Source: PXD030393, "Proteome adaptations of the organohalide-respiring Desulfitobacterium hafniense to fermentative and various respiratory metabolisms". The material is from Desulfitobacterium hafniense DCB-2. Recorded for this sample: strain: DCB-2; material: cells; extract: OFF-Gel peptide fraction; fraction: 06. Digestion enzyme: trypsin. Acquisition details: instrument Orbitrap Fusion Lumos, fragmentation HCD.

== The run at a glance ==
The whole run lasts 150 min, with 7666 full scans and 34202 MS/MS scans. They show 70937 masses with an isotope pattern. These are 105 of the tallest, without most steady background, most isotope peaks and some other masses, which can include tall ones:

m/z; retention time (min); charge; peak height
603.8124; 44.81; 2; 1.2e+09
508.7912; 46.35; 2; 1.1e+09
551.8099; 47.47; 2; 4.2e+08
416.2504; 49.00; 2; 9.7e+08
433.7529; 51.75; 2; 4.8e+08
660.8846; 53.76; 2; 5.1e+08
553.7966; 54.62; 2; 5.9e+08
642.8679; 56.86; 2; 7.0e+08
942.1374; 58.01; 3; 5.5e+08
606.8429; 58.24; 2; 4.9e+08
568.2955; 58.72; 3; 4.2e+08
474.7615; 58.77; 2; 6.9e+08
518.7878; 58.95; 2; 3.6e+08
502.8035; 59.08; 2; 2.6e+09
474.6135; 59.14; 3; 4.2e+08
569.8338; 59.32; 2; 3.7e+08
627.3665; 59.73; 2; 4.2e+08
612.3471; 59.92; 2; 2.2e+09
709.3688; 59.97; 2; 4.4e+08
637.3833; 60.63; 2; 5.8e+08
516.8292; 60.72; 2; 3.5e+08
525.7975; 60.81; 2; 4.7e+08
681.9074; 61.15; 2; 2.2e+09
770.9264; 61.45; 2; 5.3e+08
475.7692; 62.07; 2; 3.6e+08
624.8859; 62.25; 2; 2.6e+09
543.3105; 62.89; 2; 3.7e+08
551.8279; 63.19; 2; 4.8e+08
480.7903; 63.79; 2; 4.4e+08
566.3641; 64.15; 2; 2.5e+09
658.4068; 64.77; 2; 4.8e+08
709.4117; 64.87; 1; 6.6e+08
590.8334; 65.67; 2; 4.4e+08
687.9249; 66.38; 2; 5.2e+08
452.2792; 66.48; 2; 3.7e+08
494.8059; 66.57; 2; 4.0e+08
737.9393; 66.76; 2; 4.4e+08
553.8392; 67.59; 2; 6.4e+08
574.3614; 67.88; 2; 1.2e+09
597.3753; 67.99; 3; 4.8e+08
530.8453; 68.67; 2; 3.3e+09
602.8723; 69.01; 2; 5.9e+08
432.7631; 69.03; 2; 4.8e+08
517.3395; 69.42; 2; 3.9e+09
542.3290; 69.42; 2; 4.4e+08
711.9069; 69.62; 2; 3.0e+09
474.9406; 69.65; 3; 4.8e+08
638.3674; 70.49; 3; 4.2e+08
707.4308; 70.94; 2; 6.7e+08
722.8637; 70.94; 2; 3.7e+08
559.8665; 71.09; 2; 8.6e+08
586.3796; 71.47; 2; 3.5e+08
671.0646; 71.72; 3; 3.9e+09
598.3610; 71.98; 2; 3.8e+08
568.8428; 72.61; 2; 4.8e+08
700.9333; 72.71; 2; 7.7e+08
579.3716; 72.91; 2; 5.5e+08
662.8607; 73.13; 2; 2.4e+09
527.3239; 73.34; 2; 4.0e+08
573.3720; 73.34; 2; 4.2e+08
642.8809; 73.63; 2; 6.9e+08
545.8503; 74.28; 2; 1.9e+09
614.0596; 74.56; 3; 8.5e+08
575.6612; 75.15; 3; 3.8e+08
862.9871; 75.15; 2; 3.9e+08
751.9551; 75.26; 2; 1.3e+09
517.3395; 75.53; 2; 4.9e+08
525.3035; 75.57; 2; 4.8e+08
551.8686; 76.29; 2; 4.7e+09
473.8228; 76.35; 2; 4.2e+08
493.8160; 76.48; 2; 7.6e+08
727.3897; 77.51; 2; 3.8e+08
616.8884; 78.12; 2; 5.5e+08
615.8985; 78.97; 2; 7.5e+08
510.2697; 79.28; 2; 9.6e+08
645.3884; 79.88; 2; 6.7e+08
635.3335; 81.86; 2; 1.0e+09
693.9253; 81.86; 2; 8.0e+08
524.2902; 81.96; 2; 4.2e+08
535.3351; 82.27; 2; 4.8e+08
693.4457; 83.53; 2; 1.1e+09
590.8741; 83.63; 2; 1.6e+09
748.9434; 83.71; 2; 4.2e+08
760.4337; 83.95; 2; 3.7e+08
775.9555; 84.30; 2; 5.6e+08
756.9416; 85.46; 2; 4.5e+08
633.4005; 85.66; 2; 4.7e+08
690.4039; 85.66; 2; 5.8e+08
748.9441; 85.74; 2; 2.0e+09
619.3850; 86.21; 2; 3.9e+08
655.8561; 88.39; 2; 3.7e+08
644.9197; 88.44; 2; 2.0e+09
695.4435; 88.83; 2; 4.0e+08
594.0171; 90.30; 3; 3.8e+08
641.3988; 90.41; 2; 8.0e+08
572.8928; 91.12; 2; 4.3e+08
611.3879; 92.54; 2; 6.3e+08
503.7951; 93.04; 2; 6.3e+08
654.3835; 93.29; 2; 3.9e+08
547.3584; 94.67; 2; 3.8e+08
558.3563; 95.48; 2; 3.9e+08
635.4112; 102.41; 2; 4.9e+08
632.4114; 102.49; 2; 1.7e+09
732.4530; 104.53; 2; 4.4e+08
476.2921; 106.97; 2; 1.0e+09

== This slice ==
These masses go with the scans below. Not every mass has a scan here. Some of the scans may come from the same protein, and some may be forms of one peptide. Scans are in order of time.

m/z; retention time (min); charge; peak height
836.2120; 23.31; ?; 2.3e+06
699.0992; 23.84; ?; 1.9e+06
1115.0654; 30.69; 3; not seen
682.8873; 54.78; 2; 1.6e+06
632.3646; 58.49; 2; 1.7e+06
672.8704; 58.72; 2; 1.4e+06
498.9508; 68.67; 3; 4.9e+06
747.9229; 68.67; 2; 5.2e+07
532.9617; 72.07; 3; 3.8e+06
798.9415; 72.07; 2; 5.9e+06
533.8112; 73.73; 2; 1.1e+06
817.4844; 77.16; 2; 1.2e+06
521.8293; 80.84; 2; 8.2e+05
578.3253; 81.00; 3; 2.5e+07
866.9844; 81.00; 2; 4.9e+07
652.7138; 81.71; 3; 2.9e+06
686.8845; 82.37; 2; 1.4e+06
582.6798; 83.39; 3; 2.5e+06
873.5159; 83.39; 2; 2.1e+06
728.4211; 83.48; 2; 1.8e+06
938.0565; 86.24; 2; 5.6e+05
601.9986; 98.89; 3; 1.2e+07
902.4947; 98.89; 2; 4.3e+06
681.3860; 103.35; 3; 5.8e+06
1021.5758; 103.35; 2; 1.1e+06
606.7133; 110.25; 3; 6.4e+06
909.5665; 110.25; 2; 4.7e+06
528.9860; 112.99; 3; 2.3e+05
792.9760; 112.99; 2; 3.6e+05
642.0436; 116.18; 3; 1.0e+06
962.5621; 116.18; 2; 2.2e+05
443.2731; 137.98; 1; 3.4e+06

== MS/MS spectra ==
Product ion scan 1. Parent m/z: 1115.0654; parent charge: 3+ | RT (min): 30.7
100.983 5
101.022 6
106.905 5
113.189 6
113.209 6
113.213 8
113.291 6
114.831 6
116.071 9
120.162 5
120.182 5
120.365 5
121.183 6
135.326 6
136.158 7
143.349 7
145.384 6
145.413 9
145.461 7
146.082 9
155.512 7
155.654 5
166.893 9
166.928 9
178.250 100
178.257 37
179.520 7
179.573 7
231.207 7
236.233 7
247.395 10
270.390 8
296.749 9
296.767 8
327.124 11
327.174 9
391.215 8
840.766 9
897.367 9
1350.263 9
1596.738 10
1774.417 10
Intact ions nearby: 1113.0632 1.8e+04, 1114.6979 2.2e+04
Likeliest peptide: no reliable match

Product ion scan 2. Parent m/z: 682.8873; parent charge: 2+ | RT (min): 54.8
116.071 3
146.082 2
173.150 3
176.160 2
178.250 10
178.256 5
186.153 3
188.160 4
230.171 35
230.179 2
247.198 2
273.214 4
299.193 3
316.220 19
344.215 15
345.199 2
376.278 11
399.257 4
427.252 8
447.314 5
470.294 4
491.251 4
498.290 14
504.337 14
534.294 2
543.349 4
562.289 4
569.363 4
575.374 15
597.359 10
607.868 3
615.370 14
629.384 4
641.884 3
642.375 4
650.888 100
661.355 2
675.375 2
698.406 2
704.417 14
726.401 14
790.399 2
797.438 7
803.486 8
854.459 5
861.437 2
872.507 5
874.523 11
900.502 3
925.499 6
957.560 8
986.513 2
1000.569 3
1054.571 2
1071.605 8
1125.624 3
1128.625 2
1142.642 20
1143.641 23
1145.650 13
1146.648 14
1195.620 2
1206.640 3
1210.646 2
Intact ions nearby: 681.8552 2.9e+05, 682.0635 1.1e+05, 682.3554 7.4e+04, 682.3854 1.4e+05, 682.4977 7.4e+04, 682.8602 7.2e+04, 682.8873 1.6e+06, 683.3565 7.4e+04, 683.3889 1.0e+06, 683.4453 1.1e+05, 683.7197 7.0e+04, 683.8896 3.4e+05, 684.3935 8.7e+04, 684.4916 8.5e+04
Likeliest peptide: (tmt)-NM(ox)AVEAGAK(tmt) (99%)
From: 3-isopropylmalate dehydratase large subunit (leuC, Q24XT4)
Fragment ions: 230.17 (intact tag), 316.22 (a1), 344.22 (b1), 376.28 (y1), 427.25 (b2-CH4SO), 447.31 (y2), 491.25 (b2), 498.29 (b3-CH4SO), 504.34 (y3), 534.29 (a3), 562.29 (b3), 575.37 (y4), 597.36 (b4-CH4SO), 650.89 (precursor-CH4SO++), 661.36 (b4), 704.42 (y5), 726.40 (b5-CH4SO), 790.40 (b5), 797.44 (b6-CH4SO), 803.49 (y6), 854.46 (b7-CH4SO), 861.44 (b6), 874.52 (y7), 925.50 (b8-CH4SO), 957.56 (y8-CH4SO)

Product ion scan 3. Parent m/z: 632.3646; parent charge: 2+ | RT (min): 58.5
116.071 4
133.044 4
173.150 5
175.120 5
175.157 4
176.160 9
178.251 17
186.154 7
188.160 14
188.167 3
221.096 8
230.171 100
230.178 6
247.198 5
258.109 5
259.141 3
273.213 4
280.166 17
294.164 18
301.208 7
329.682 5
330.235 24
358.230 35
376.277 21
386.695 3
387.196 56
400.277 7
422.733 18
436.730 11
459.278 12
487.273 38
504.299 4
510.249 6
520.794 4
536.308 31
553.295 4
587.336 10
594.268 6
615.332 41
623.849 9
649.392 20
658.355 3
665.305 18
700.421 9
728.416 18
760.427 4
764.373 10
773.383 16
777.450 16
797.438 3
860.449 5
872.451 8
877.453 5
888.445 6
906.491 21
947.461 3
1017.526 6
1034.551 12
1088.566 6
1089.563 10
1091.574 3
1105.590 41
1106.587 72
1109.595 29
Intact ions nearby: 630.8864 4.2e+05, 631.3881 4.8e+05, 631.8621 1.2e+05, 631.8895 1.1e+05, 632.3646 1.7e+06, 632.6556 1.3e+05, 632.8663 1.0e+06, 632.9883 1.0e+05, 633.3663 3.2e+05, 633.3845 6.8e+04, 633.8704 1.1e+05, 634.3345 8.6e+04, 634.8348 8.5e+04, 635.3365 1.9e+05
Likeliest peptide: no peptide assigned

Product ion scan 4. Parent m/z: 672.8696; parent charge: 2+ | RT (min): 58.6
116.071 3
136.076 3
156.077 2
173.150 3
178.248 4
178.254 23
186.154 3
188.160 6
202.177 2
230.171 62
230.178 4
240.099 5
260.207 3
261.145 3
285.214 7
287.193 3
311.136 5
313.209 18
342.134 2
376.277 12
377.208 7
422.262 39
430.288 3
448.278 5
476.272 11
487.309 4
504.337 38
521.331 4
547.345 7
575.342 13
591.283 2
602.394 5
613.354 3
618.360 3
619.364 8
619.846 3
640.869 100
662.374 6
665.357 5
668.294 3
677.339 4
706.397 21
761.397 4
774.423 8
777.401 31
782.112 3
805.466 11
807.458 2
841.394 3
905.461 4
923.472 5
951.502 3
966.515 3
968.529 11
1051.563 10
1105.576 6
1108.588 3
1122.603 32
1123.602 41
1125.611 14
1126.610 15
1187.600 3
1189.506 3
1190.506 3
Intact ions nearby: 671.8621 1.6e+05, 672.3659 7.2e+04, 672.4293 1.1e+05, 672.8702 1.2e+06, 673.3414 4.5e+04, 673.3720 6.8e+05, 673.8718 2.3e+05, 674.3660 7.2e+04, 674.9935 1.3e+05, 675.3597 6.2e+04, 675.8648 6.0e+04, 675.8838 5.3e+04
Likeliest peptide: (tmt)-M(ox)YVSDQK(tmt) (99%)
From: DUF2232 domain-containing protein (Dhaf_4932, B8G0J0)
Fragment ions: 136.08 (Imm-Y), 230.17 (intact tag), 376.28 (y1), 377.21 (b1), 476.27 (b2-CH4SO), 487.31 (y2-NH3), 504.34 (y2), 575.34 (b3-CH4SO), 619.36 (y3), 640.87 (precursor-CH4SO++), 662.37 (b4-CH4SO), 706.40 (y4), 777.40 (b5-CH4SO), 805.47 (y5), 841.39 (b5), 905.46 (b6-CH4SO), 951.50 (y6-NH3), 968.53 (y6)

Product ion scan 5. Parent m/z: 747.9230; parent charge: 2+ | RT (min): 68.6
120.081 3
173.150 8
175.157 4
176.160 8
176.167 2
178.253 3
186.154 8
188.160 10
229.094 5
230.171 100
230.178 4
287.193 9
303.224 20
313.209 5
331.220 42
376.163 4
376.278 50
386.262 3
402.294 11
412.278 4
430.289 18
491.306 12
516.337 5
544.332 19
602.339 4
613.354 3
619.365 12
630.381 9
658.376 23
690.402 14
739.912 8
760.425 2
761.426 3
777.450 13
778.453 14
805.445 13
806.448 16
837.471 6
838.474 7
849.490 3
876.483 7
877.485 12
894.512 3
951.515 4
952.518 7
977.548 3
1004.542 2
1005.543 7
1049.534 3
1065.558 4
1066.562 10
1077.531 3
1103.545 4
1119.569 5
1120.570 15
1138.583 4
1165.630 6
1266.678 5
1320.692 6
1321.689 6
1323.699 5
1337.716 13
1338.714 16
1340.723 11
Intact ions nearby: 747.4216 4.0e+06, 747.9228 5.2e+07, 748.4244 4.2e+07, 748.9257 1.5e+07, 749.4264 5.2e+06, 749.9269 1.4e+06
Likeliest peptide: (tmt)-TVNNFAQDK(tmt) (99%)
From: Peptidoglycan-binding LysM (Dhaf_2273, B8FSU3)
Fragment ions: 120.08 (Imm-F), 229.09 (NN internal), 230.17 (intact tag), 303.22 (a1), 331.22 (b1), 376.16 (NNF internal), 376.28 (y1), 402.29 (a2), 412.28 (b2-H2O), 430.29 (b2), 491.31 (y2), 516.34 (a3), 544.33 (b3), 602.34 (y3-NH3), 619.37 (y3), 630.38 (a4), 658.38 (b4), 690.40 (y4), 777.45 (a5), 805.45 (b5), 837.47 (y5), 876.48 (b6), 951.52 (y6), 1004.54 (b7), 1065.56 (y7), 1119.57 (b8)

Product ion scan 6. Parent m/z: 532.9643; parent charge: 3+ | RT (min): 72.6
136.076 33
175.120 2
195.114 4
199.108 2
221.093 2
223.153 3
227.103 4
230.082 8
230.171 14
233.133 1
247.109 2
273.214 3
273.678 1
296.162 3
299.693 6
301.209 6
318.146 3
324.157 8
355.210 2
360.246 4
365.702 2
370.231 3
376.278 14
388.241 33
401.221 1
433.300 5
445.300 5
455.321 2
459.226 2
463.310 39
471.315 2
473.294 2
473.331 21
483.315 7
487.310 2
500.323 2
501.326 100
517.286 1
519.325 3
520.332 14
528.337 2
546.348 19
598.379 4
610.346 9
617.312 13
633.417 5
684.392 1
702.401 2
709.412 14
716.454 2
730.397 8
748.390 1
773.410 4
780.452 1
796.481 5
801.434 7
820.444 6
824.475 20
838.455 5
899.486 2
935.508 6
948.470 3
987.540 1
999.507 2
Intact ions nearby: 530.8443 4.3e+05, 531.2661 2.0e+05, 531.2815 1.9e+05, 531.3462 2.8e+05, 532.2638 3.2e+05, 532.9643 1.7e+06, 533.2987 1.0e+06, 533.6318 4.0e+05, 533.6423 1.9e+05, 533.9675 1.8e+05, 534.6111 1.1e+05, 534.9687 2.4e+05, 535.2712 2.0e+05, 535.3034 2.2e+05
Likeliest peptide: (tmt)-ASLPPEYM(ox)SK(tmt) (99%)
From: Peptidoglycan-binding LysM (Dhaf_2273, B8FSU3)
Fragment ions: 136.08 (Imm-Y), 195.11 (PP internal), 199.11 (PE-CO internal), 223.15 (y2-H2O++), 227.10 (PE internal), 230.17 (intact tag), 273.21 (a1), 301.21 (b1), 324.16 (PPE internal), 360.25 (a2), 370.23 (b2-H2O), 376.28 (y1), 388.24 (b2), 445.30 (y2-H2O), 463.31 (y2), 473.33 (a3), 483.32 (b3-H2O), 501.33 (b3), 546.35 (y3-CH4SO), 598.38 (b4), 610.35 (y3), 709.41 (y4-CH4SO), 773.41 (y4), 796.48 (a6), 824.48 (b6), 838.46 (y5-CH4SO), 935.51 (y6-CH4SO), 987.54 (b7), 999.51 (y6)

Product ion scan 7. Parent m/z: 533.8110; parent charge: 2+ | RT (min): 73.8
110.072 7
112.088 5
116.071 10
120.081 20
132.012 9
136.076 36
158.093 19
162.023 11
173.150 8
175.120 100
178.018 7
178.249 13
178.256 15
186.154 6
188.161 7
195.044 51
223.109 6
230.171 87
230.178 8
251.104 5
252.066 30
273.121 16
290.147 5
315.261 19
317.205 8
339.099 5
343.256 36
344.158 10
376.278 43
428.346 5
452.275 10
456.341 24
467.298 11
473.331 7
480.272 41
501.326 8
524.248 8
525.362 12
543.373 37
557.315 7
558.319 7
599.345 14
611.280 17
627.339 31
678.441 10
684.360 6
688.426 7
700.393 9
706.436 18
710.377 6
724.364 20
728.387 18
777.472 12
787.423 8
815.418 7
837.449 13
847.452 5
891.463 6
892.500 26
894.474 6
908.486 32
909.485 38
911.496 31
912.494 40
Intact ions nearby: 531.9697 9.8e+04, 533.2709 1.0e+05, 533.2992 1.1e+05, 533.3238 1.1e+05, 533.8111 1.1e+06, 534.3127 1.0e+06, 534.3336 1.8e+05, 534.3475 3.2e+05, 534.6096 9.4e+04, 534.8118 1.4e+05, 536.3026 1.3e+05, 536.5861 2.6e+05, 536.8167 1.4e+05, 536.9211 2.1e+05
Likeliest peptide: (tmt)-LISYADR (99%)
From: Peptidoglycan-binding LysM (Dhaf_2273, B8FSU3)
Fragment ions: 112.09 (Imm-R-NH3), 136.08 (Imm-Y), 158.09 (y1-NH3), 175.12 (y1), 230.17 (intact tag), 273.12 (y2-NH3), 290.15 (y2), 315.26 (a1), 343.26 (b1), 344.16 (y3-NH3), 428.35 (a2), 456.34 (b2), 524.25 (y4), 525.36 (b3-H2O), 543.37 (b3), 611.28 (y5), 678.44 (a4), 688.43 (b4-H2O), 706.44 (b4), 724.36 (y6), 777.47 (b5), 892.50 (b6)

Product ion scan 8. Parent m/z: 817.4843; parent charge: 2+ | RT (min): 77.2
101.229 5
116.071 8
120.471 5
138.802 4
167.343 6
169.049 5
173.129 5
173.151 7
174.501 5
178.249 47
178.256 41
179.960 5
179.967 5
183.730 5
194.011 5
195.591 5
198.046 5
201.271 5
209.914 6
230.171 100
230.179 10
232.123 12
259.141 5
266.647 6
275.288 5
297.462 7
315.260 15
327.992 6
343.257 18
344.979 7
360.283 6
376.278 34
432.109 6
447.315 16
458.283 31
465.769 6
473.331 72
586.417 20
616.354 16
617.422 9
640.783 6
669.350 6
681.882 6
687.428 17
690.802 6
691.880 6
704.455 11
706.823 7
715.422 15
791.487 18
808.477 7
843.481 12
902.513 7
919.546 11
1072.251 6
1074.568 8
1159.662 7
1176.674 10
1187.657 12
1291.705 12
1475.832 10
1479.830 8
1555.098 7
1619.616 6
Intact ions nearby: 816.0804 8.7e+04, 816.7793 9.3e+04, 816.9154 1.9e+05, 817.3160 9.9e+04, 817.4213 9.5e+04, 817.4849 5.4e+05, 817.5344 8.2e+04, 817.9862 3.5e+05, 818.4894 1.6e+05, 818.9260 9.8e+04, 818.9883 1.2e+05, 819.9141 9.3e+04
Likeliest peptide: (tmt)-IDTGVQSSGLAK(tmt) (99%)
From: Proton-translocating NADH-quinone oxidoreductase, chain M (Dhaf_3742, B8FRJ8)
Fragment ions: 230.17 (intact tag), 315.26 (a1), 343.26 (b1), 376.28 (y1), 447.32 (y2), 458.28 (b2), 616.35 (b4), 617.42 (y4), 687.43 (y5-NH3), 704.46 (y5), 715.42 (b5), 791.49 (y6), 808.48 (precursor-H2O++), 843.48 (b6), 902.51 (y7-NH3), 919.55 (y7), 1074.57 (b9), 1159.66 (y10-NH3), 1187.66 (b10), 1291.71 (y11)

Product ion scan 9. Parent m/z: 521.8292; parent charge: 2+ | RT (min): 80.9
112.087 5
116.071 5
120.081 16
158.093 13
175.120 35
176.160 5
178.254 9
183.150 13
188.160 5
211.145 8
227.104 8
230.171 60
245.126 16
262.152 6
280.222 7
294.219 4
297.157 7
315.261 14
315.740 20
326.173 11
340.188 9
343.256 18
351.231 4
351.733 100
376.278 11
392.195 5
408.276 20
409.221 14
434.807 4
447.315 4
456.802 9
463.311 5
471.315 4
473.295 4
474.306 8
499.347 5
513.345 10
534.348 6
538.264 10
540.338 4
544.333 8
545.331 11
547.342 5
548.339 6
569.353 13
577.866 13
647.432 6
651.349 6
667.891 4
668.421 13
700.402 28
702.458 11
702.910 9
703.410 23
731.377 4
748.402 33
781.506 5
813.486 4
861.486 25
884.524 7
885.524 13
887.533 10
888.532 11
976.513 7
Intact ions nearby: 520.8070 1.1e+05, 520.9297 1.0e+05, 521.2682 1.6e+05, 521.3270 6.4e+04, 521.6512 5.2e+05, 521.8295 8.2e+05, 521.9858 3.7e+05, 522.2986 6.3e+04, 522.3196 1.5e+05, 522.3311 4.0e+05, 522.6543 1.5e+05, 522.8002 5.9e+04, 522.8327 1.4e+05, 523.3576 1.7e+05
Likeliest peptide: (tmt)-LPEVISR (95%)
From: Iron-containing alcohol dehydrogenase (Dhaf_2180, B8FSK3)
Fragment ions: 112.09 (Imm-R-NH3), 158.09 (y1-NH3), 175.12 (y1), 230.17 (intact tag), 245.13 (y2-NH3), 262.15 (y2), 315.26 (a1), 326.17 (PEV internal), 343.26 (b1), 474.31 (y4), 569.35 (b3), 668.42 (b4), 700.40 (y6), 781.51 (b5)

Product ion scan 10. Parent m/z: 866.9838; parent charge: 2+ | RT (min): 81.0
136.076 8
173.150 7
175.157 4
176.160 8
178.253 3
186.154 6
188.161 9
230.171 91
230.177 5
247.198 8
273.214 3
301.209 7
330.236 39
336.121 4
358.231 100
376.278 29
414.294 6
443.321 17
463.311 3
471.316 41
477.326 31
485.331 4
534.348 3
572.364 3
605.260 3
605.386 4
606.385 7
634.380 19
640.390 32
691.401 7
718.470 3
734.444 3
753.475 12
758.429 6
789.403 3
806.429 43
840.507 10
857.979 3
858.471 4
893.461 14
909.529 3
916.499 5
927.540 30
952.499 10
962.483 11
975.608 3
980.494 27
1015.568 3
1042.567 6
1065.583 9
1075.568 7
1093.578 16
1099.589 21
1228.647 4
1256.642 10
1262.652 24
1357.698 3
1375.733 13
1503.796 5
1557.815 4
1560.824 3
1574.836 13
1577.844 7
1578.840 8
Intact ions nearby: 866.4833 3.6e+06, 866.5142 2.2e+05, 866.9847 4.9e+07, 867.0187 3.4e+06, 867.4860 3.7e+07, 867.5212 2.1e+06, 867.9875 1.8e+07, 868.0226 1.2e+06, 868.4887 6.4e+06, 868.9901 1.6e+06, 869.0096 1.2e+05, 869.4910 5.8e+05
Likeliest peptide: (tmt)-QIYGDSSLYTK(tmt) (99%)
From: Peptidoglycan-binding LysM (Dhaf_2273, B8FSU3)
Fragment ions: 136.08 (Imm-Y), 230.17 (intact tag), 330.24 (a1), 336.12 (YGD internal), 358.23 (b1), 376.28 (y1), 443.32 (a2), 471.32 (b2), 477.33 (y2), 606.39 (a3), 634.38 (b3), 640.39 (y3), 691.40 (b4), 753.48 (y4), 789.40 (b5-NH3), 806.43 (b5), 840.51 (y5), 857.98 (precursor-H2O++), 858.47 (precursor-NH3++), 893.46 (b6), 909.53 (y6-H2O), 927.54 (y6), 952.50 (a7), 962.48 (b7-H2O), 980.49 (b7), 1042.57 (y7), 1065.58 (a8), 1075.57 (b8-H2O), 1093.58 (b8), 1099.59 (y8), 1228.65 (a9), 1256.64 (b9), 1262.65 (y9), 1357.70 (b10), 1375.73 (y10)

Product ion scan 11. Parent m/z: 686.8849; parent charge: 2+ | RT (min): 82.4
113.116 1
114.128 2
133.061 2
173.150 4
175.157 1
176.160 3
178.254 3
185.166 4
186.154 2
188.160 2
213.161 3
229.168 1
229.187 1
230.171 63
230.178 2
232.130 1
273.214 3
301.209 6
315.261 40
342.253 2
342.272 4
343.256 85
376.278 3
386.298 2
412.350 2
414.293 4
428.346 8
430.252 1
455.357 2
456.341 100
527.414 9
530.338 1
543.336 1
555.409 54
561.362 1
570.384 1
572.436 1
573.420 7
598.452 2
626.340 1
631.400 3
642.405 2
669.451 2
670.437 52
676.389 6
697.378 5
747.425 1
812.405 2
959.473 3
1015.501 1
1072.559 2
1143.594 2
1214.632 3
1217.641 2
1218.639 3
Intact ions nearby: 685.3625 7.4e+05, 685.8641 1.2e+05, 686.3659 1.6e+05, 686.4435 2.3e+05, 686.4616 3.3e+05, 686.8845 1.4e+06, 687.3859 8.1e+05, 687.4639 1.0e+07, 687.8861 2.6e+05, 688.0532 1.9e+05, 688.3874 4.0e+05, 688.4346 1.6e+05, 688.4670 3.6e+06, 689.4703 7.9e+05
Likeliest peptide: (tmt)-AIFDASM(diox)K(tmt) (40%)
From: Peptidoglycan-binding LysM (Dhaf_2273, B8FSU3), if the peptide is right
Fragment ions: 230.17 (intact tag), 273.21 (a1), 301.21 (b1), 376.28 (y1), 386.30 (a2), 414.29 (b2), 561.36 (b3), 626.34 (y3), 676.39 (b4), 697.38 (y4), 747.43 (b5), 812.41 (y5), 959.47 (y6), 1072.56 (y7)

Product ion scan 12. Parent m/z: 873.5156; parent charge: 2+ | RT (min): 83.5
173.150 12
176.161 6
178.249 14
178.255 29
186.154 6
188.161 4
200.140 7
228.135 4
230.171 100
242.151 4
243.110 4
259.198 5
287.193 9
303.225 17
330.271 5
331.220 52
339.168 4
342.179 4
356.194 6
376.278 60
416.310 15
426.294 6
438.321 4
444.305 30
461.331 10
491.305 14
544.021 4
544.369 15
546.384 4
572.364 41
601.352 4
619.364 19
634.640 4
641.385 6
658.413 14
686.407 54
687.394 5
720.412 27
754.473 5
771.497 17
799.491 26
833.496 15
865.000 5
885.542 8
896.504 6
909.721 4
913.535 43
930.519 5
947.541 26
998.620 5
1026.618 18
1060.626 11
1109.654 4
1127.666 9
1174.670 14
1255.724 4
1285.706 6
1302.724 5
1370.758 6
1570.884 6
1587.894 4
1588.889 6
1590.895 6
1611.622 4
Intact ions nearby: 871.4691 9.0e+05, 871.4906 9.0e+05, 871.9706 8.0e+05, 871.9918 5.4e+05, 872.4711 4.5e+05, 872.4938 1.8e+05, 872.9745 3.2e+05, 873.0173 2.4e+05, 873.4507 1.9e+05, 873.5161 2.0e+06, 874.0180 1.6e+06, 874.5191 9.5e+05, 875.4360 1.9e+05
Likeliest peptide: (tmt)-TLQNINLTQDK(tmt) (99%)
From: DUF1232 domain-containing protein (Dhaf_0867, B8FX44)
Fragment ions: 200.14 (NI-CO internal), 228.14 (NI internal), 230.17 (intact tag), 242.15 (LQ internal), 243.11 (QN internal), 303.23 (a1), 331.22 (b1), 342.18 (NIN internal), 356.19 (LQN internal), 376.28 (y1), 416.31 (a2), 426.29 (b2-H2O), 444.31 (b2), 491.31 (y2), 544.37 (a3), 572.36 (b3), 601.35 (y3-H2O), 619.36 (y3), 658.41 (a4), 686.41 (b4), 720.41 (y4), 771.50 (a5), 799.49 (b5), 833.50 (y5), 865.00 (precursor-NH3++), 885.54 (a6), 896.50 (b6-NH3), 913.54 (b6), 930.52 (y6-NH3), 947.54 (y6), 998.62 (a7), 1026.62 (b7), 1060.63 (y7), 1109.65 (b8-H2O), 1127.67 (b8), 1174.67 (y8), 1255.72 (b9), 1285.71 (y9-NH3), 1302.72 (y9), 1370.76 (b10)

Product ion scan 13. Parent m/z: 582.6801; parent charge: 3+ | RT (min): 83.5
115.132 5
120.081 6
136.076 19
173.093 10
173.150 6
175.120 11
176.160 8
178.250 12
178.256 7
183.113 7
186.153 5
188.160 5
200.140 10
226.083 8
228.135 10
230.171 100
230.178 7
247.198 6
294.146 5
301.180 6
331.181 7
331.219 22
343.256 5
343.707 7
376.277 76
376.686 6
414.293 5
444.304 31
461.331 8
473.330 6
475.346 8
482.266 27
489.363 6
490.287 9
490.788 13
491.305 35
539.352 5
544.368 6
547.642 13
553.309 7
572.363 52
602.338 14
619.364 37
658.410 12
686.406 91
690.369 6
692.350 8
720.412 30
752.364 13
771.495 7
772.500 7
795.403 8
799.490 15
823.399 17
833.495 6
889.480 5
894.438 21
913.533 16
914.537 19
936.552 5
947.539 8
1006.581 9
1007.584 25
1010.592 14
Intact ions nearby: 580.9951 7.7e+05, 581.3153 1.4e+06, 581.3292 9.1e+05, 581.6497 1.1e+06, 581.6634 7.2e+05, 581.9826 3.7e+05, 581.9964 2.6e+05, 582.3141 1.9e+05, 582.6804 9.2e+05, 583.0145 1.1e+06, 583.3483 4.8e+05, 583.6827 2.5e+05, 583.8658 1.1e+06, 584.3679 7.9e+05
The same neutral mass as scan 12, at another charge and at about the same time. Shared peaks include scan 12's b5, b6, y1, y2, y3, y4, y5 and y6.
Likeliest peptide: (tmt)-TLQNINLTQDK(tmt) (99%)
From: DUF1232 domain-containing protein (Dhaf_0867, B8FX44)
Fragment ions: 200.14 (NI-CO internal), 228.14 (NI internal), 230.17 (intact tag), 301.18 (y3-H2O++), 331.22 (b1), 376.28 (y1), 444.30 (b2), 491.31 (y2), 544.37 (a3), 572.36 (b3), 602.34 (y3-NH3), 619.36 (y3), 658.41 (a4), 686.41 (b4), 720.41 (y4), 771.50 (a5), 799.49 (b5), 833.50 (y5), 913.53 (b6), 914.54 (b6 M+1), 947.54 (y6)

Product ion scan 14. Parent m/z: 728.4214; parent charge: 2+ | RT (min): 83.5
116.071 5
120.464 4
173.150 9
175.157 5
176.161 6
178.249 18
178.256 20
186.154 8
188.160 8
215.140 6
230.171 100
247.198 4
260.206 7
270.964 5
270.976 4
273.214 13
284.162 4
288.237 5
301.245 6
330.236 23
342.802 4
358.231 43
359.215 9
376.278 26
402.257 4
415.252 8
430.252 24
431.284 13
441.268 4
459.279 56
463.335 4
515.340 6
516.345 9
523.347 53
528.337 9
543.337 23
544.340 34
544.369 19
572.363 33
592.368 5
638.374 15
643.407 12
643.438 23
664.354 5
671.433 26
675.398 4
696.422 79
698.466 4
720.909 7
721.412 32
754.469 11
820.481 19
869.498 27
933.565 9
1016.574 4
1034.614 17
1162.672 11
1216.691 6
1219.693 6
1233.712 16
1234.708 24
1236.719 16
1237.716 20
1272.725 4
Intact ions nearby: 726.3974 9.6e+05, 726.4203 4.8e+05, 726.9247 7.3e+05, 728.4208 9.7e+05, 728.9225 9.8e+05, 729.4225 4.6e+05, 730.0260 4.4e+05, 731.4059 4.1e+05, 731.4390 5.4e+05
Likeliest peptide: (tmt)-QTIVM(ox)DFK(tmt) (90%)
From: Fimbrial assembly family protein (Dhaf_3548, B8FQA5)
Fragment ions: 230.17 (intact tag), 330.24 (a1), 358.23 (b1), 376.28 (y1), 431.28 (a2), 441.27 (b2-H2O), 459.28 (b2), 523.35 (y2), 544.37 (a3), 572.36 (b3), 638.37 (y3), 643.44 (a4), 671.43 (b4), 696.42 (precursor-CH4SO++), 721.41 (y4-CH4SO), 754.47 (b5-CH4SO), 820.48 (y5-CH4SO), 869.50 (b6-CH4SO), 933.57 (y6-CH4SO), 1034.61 (y7-CH4SO)

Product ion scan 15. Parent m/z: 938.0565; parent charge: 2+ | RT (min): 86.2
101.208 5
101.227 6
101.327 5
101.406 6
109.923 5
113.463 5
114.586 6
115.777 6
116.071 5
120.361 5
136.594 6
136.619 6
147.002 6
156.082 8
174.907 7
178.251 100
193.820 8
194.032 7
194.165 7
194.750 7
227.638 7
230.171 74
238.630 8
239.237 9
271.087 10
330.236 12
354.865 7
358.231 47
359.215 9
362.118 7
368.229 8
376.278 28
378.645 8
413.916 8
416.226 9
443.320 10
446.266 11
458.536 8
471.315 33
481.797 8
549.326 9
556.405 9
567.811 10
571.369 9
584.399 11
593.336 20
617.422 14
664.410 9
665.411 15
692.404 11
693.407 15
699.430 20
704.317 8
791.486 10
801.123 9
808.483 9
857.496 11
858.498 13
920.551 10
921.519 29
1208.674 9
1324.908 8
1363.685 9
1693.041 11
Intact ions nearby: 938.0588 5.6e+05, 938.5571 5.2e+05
Relative to scan 8, this peptide measures about 241.14 Da heavier. The peaks in common include scan 8's y1, y4 and y6. Moved by the same mass: that scan's b1 to 584.40 (b3 here), b2 to 699.43 (b4 here), b4 to 857.50 (b6 here).
Likeliest peptide: (tmt)-QLIDTGVQSSGLAK(tmt) (99%)
From: Proton-translocating NADH-quinone oxidoreductase, chain M (Dhaf_3742, B8FRJ8)
Fragment ions: 230.17 (intact tag), 330.24 (a1), 358.23 (b1), 376.28 (y1), 443.32 (a2), 471.32 (b2), 556.41 (a3), 584.40 (b3), 617.42 (y4), 699.43 (b4), 791.49 (y6), 857.50 (b6)

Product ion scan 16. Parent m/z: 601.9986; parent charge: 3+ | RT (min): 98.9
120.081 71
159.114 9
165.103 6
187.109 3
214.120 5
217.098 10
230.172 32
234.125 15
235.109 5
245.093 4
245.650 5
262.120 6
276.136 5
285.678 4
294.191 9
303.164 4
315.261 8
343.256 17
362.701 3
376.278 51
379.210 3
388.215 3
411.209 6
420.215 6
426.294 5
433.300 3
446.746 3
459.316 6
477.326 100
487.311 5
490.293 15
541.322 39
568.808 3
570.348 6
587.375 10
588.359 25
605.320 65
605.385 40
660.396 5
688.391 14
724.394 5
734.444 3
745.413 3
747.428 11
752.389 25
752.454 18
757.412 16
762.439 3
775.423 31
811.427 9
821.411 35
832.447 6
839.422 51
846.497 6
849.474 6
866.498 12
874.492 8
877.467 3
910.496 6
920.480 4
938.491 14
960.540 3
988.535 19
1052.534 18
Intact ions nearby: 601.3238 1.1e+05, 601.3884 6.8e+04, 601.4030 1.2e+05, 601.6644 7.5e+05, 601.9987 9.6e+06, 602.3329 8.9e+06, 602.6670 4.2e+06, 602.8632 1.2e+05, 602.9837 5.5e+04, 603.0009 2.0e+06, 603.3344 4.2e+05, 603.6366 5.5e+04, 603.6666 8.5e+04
Likeliest peptide: (tmt)-LM(ox)DFSVNFQTK(tmt) (99%)
From: Peptidoglycan-binding LysM (Dhaf_2273, B8FSU3)
Fragment ions: 120.08 (Imm-F), 159.11 (SV-CO internal), 187.11 (SV internal), 214.12 (VN internal), 217.10 (FS-H2O internal), 230.17 (intact tag), 234.13 (NF-CO internal), 235.11 (FS internal), 262.12 (NF internal), 276.14 (FQ internal), 294.19 (y3-H2O++), 315.26 (a1), 343.26 (b1), 376.28 (y1), 426.29 (b2-CH4SO), 459.32 (y2-H2O), 477.33 (y2), 490.29 (b2), 541.32 (b3-CH4SO), 587.38 (y3-H2O), 588.36 (y3-NH3), 605.32 (b3), 605.39 (y3), 688.39 (b4-CH4SO), 724.39 (a4), 734.44 (y4-H2O), 752.39 (b4), 752.45 (y4), 775.42 (b5-CH4SO), 811.43 (a5), 821.41 (b5-H2O), 839.42 (b5), 849.47 (y5-NH3), 866.50 (y5), 874.49 (b6-CH4SO), 910.50 (a6), 920.48 (b6-H2O), 938.49 (b6), 988.54 (b7-CH4SO), 1052.53 (b7)

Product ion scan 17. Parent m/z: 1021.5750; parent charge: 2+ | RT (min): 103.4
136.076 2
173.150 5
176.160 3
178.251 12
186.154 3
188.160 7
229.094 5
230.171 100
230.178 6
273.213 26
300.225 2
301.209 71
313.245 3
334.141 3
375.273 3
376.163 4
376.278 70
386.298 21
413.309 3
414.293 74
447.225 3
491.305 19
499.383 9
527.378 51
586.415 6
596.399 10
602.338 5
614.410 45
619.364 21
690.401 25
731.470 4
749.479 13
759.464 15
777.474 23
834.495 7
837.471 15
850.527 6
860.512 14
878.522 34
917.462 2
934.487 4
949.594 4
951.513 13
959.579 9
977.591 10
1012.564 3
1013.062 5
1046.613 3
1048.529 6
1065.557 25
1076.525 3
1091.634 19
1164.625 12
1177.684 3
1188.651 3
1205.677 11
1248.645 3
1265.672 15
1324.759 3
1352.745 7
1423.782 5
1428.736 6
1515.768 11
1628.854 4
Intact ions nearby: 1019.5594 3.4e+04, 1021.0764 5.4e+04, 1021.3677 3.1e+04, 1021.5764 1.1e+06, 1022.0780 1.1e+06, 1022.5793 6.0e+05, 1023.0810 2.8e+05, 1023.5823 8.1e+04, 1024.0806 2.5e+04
Against scan 5, this peptide measures about 547.30 Da heavier. Recurring here: scan 5's y1, y2, y3, y4, y5, y6 and y7. Moved by the same mass: that scan's b1 to 878.52 (b6 here), b2 to 977.59 (b7 here), b3 to 1091.63 (b8 here), b4 to 1205.68 (b9 here), b5 to 1352.75 (b10 here).
Likeliest peptide: (tmt)-ALLSYTVNNFAQDK(tmt) (99%)
From: Peptidoglycan-binding LysM (Dhaf_2273, B8FSU3)
Fragment ions: 136.08 (Imm-Y), 229.09 (NN internal), 230.17 (intact tag), 273.21 (a1), 301.21 (b1), 376.16 (NNF internal), 376.28 (y1), 386.30 (a2), 414.29 (b2), 491.31 (y2), 499.38 (a3), 527.38 (b3), 586.42 (a4), 596.40 (b4-H2O), 602.34 (y3-NH3), 614.41 (b4), 619.36 (y3), 690.40 (y4), 749.48 (a5), 759.46 (b5-H2O), 777.47 (b5), 837.47 (y5), 850.53 (a6), 860.51 (b6-H2O), 878.52 (b6), 934.49 (y6-NH3), 949.59 (a7), 951.51 (y6), 959.58 (b7-H2O), 977.59 (b7), 1012.56 (precursor-H2O++), 1013.06 (precursor-NH3++), 1048.53 (y7-NH3), 1065.56 (y7), 1091.63 (b8), 1164.63 (y8), 1177.68 (a9), 1188.65 (b9-NH3), 1205.68 (b9), 1248.65 (y9-NH3), 1265.67 (y9), 1324.76 (a10), 1352.75 (b10), 1423.78 (b11), 1428.74 (y10), 1515.77 (y11), 1628.85 (y12)

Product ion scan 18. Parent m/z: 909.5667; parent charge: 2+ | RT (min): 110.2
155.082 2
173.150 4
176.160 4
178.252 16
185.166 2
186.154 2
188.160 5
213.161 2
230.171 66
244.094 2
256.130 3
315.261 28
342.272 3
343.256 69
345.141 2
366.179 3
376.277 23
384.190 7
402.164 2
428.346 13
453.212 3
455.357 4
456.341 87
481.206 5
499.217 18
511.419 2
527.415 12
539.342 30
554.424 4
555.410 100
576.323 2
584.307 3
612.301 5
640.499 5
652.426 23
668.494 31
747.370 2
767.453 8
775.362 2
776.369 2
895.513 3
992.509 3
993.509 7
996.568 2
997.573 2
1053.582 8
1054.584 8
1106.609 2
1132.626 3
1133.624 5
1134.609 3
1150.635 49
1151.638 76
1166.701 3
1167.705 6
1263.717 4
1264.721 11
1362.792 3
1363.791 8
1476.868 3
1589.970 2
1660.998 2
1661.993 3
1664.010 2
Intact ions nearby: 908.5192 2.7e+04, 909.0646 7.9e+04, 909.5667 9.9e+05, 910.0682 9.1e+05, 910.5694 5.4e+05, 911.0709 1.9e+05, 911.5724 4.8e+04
Likeliest peptide: (tmt)-LIVIPGTQDIYK(tmt) (99%)
From: 3-isopropylmalate dehydratase large subunit (leuC, Q24XT4)
Fragment ions: 155.08 (PG internal), 185.17 (IV-CO internal), 213.16 (IV internal), 230.17 (intact tag), 244.09 (QD internal), 256.13 (PGT internal), 315.26 (a1), 343.26 (b1), 345.14 (TQD internal), 376.28 (y1), 384.19 (PGTQ internal), 402.16 (GTQD internal), 428.35 (a2), 456.34 (b2), 499.22 (PGTQD internal), 527.42 (a3), 539.34 (y2), 555.41 (b3), 612.30 (PGTQDI internal), 640.50 (a4), 652.43 (y3), 668.49 (b4), 767.45 (y4), 895.51 (y5), 996.57 (y6), 997.57 (y6 M+1), 1053.58 (y7), 1054.58 (y7 M+1), 1132.63 (y8-H2O), 1150.64 (y8), 1166.70 (b9), 1263.72 (y9), 1362.79 (y10)

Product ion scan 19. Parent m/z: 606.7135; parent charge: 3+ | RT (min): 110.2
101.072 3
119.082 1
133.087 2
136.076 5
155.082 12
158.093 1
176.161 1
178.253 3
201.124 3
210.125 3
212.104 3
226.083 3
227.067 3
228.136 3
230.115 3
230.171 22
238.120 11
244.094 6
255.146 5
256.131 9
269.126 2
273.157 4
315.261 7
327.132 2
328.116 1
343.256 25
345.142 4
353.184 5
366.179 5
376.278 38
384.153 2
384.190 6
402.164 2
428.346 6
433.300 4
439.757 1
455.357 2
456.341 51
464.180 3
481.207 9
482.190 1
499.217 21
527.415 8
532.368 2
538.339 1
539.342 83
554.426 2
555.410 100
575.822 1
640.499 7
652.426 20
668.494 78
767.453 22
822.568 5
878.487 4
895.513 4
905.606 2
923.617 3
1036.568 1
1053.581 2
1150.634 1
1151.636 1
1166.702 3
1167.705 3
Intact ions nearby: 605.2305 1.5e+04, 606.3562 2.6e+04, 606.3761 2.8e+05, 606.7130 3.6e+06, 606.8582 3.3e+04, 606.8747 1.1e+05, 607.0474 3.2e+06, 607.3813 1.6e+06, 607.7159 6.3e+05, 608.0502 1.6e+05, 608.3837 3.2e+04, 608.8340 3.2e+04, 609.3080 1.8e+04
Same neutral mass as scan 18, at another charge and at about the same time. The peaks in common include scan 18's b9, y1, y2, y3, y4, y5, y7 and y8.
Likeliest peptide: (tmt)-LIVIPGTQDIYK(tmt) (99%)
From: 3-isopropylmalate dehydratase large subunit (leuC, Q24XT4)
Fragment ions: 101.07 (Imm-Q), 136.08 (Imm-Y), 155.08 (PG internal), 212.10 (TQ-H2O internal), 230.12 (TQ internal), 230.17 (intact tag), 238.12 (PGT-H2O internal), 244.09 (QD internal), 256.13 (PGT internal), 315.26 (a1), 327.13 (TQD-H2O internal), 343.26 (b1), 345.14 (TQD internal), 376.28 (y1), 384.19 (PGTQ internal), 402.16 (GTQD internal), 428.35 (a2), 456.34 (b2), 499.22 (PGTQD internal), 527.42 (a3), 539.34 (y2), 555.41 (b3), 575.82 (y8++), 640.50 (a4), 652.43 (y3), 668.49 (b4), 767.45 (y4), 822.57 (b6), 878.49 (y5-NH3), 895.51 (y5), 905.61 (b7-H2O), 923.62 (b7), 1053.58 (y7), 1150.63 (y8), 1151.64 (y8 M+1), 1166.70 (b9), 1167.71 (b9 M+1)

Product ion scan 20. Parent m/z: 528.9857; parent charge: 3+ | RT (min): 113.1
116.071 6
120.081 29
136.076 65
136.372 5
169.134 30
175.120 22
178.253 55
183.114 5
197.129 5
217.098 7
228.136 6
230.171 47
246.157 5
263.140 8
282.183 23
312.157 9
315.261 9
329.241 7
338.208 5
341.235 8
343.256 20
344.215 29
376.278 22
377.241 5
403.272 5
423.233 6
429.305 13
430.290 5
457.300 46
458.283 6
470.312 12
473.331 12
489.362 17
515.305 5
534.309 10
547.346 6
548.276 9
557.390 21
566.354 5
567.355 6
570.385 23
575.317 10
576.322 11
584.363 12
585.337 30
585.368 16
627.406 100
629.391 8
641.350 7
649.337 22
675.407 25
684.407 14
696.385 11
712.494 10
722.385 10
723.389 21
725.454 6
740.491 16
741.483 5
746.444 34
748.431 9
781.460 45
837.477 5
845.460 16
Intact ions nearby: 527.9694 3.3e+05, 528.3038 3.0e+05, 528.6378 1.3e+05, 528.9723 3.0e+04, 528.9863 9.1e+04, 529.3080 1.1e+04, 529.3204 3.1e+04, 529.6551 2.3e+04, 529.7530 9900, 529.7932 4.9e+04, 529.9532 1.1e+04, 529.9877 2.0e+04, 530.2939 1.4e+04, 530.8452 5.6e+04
Likeliest peptide: (tmt)-NLLGLPVDIM(ox)VR (99%)
From: Probable cell division protein WhiA (whiA, B8FXW4)
Fragment ions: 175.12 (y1), 230.17 (intact tag), 312.16 (PVD internal), 344.22 (b1), 423.23 (y7++), 429.31 (a2), 457.30 (b2), 470.31 (y4-CH4SO), 534.31 (y4), 570.39 (b3), 585.34 (y5-CH4SO), 627.41 (b4), 649.34 (y5), 684.41 (y6-CH4SO), 712.49 (a5), 740.49 (b5), 781.46 (y7-CH4SO), 845.46 (y7)

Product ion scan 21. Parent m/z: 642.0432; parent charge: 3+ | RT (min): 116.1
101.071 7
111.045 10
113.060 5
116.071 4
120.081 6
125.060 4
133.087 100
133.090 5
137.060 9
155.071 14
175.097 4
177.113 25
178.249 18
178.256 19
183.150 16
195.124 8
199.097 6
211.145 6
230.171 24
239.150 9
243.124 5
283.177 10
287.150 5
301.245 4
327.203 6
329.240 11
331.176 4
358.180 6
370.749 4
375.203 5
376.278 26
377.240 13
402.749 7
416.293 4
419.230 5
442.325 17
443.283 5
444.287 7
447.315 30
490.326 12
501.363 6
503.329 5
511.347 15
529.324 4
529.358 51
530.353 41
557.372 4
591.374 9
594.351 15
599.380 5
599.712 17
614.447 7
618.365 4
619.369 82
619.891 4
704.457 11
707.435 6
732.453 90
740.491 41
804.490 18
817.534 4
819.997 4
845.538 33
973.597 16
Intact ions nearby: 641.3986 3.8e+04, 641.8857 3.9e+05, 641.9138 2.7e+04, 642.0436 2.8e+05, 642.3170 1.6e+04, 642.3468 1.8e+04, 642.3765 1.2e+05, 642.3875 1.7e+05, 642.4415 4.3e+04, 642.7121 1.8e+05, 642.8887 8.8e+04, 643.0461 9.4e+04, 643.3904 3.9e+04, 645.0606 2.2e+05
Likeliest peptide: (tmt)-FLEIIQM(ox)PLM(ox)AK(tmt) (99%)
From: Peptidoglycan-binding LysM (Dhaf_2273, B8FSU3)
Fragment ions: 101.07 (Imm-Q), 120.08 (Imm-F), 230.17 (intact tag), 358.18 (M(ox)PL internal), 370.75 (y5-CH4SO++), 376.28 (y1), 377.24 (b1), 402.75 (y5++), 447.32 (y2), 490.33 (b2), 530.35 (y3-CH4SO), 591.37 (a3), 594.35 (y3), 619.37 (b3), 704.46 (a4), 707.44 (y4), 732.45 (b4), 740.49 (y5-CH4SO), 804.49 (y5), 845.54 (b5), 973.60 (b6)

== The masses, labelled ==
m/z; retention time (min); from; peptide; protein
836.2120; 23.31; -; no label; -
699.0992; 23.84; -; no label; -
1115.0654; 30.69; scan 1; no label; -
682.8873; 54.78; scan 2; (tmt)-NM(ox)AVEAGAK(tmt); leuC
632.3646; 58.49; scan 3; no label; -
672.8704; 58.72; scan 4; (tmt)-M(ox)YVSDQK(tmt); DUF2232 domain-containing protein (B8G0J0)
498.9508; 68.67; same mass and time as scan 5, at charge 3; (tmt)-TVNNFAQDK(tmt); Peptidoglycan-binding LysM (B8FSU3)
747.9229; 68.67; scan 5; (tmt)-TVNNFAQDK(tmt); Peptidoglycan-binding LysM (B8FSU3)
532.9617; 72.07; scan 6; (tmt)-ASLPPEYM(ox)SK(tmt); Peptidoglycan-binding LysM (B8FSU3)
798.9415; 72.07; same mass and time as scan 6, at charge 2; (tmt)-ASLPPEYM(ox)SK(tmt); Peptidoglycan-binding LysM (B8FSU3)
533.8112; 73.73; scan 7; (tmt)-LISYADR; Peptidoglycan-binding LysM (B8FSU3)
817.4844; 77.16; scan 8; (tmt)-IDTGVQSSGLAK(tmt); Proton-translocating NADH-quinone oxidoreductase, chain M (B8FRJ8)
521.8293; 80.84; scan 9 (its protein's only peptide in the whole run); (tmt)-LPEVISR; Iron-containing alcohol dehydrogenase (B8FSK3) (rests on one peptide)
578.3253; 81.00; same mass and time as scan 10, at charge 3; (tmt)-QIYGDSSLYTK(tmt); Peptidoglycan-binding LysM (B8FSU3)
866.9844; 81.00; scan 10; (tmt)-QIYGDSSLYTK(tmt); Peptidoglycan-binding LysM (B8FSU3)
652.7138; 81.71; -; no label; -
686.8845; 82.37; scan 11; (tmt)-AIFDASM(diox)K(tmt) (only a guess); Peptidoglycan-binding LysM (B8FSU3), if the peptide is right
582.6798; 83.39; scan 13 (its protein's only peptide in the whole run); (tmt)-TLQNINLTQDK(tmt); DUF1232 domain-containing protein (B8FX44) (rests on one peptide)
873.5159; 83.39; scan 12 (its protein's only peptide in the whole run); (tmt)-TLQNINLTQDK(tmt); DUF1232 domain-containing protein (B8FX44) (rests on one peptide)
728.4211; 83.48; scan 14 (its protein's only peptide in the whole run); (tmt)-QTIVM(ox)DFK(tmt); Fimbrial assembly family protein (B8FQA5) (rests on one peptide)
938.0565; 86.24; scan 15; (tmt)-QLIDTGVQSSGLAK(tmt); Proton-translocating NADH-quinone oxidoreductase, chain M (B8FRJ8)
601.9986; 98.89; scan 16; (tmt)-LM(ox)DFSVNFQTK(tmt); Peptidoglycan-binding LysM (B8FSU3)
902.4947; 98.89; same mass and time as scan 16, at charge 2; (tmt)-LM(ox)DFSVNFQTK(tmt); Peptidoglycan-binding LysM (B8FSU3)
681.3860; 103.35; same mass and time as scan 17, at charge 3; (tmt)-ALLSYTVNNFAQDK(tmt); Peptidoglycan-binding LysM (B8FSU3)
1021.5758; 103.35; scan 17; (tmt)-ALLSYTVNNFAQDK(tmt); Peptidoglycan-binding LysM (B8FSU3)
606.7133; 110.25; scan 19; (tmt)-LIVIPGTQDIYK(tmt); leuC
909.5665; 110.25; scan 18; (tmt)-LIVIPGTQDIYK(tmt); leuC
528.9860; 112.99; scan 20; (tmt)-NLLGLPVDIM(ox)VR; whiA
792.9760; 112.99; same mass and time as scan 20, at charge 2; (tmt)-NLLGLPVDIM(ox)VR; whiA
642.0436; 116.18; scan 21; (tmt)-FLEIIQM(ox)PLM(ox)AK(tmt); Peptidoglycan-binding LysM (B8FSU3)
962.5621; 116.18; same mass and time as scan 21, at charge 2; (tmt)-FLEIIQM(ox)PLM(ox)AK(tmt); Peptidoglycan-binding LysM (B8FSU3)
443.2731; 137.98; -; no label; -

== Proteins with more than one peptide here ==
- Scans 2, 18 and 19: 2 peptides of 3-isopropylmalate dehydratase large subunit (leuC, Q24XT4). These scans cover residues 217-225 and 327-338 of its 421 residues.
- Scans 5, 6, 7, 10, 16, 17 and 21: 7 peptides of Peptidoglycan-binding LysM (Dhaf_2273, B8FSU3). These scans cover residues 125-146, 169-179, 184-190, 221-234 and 511-521 of its 546 residues. Scan 11 may belong here too.
- Scans 8 and 15: 2 peptides of Proton-translocating NADH-quinone oxidoreductase, chain M (Dhaf_3742, B8FRJ8). These scans cover residues 492-505 of its 519 residues.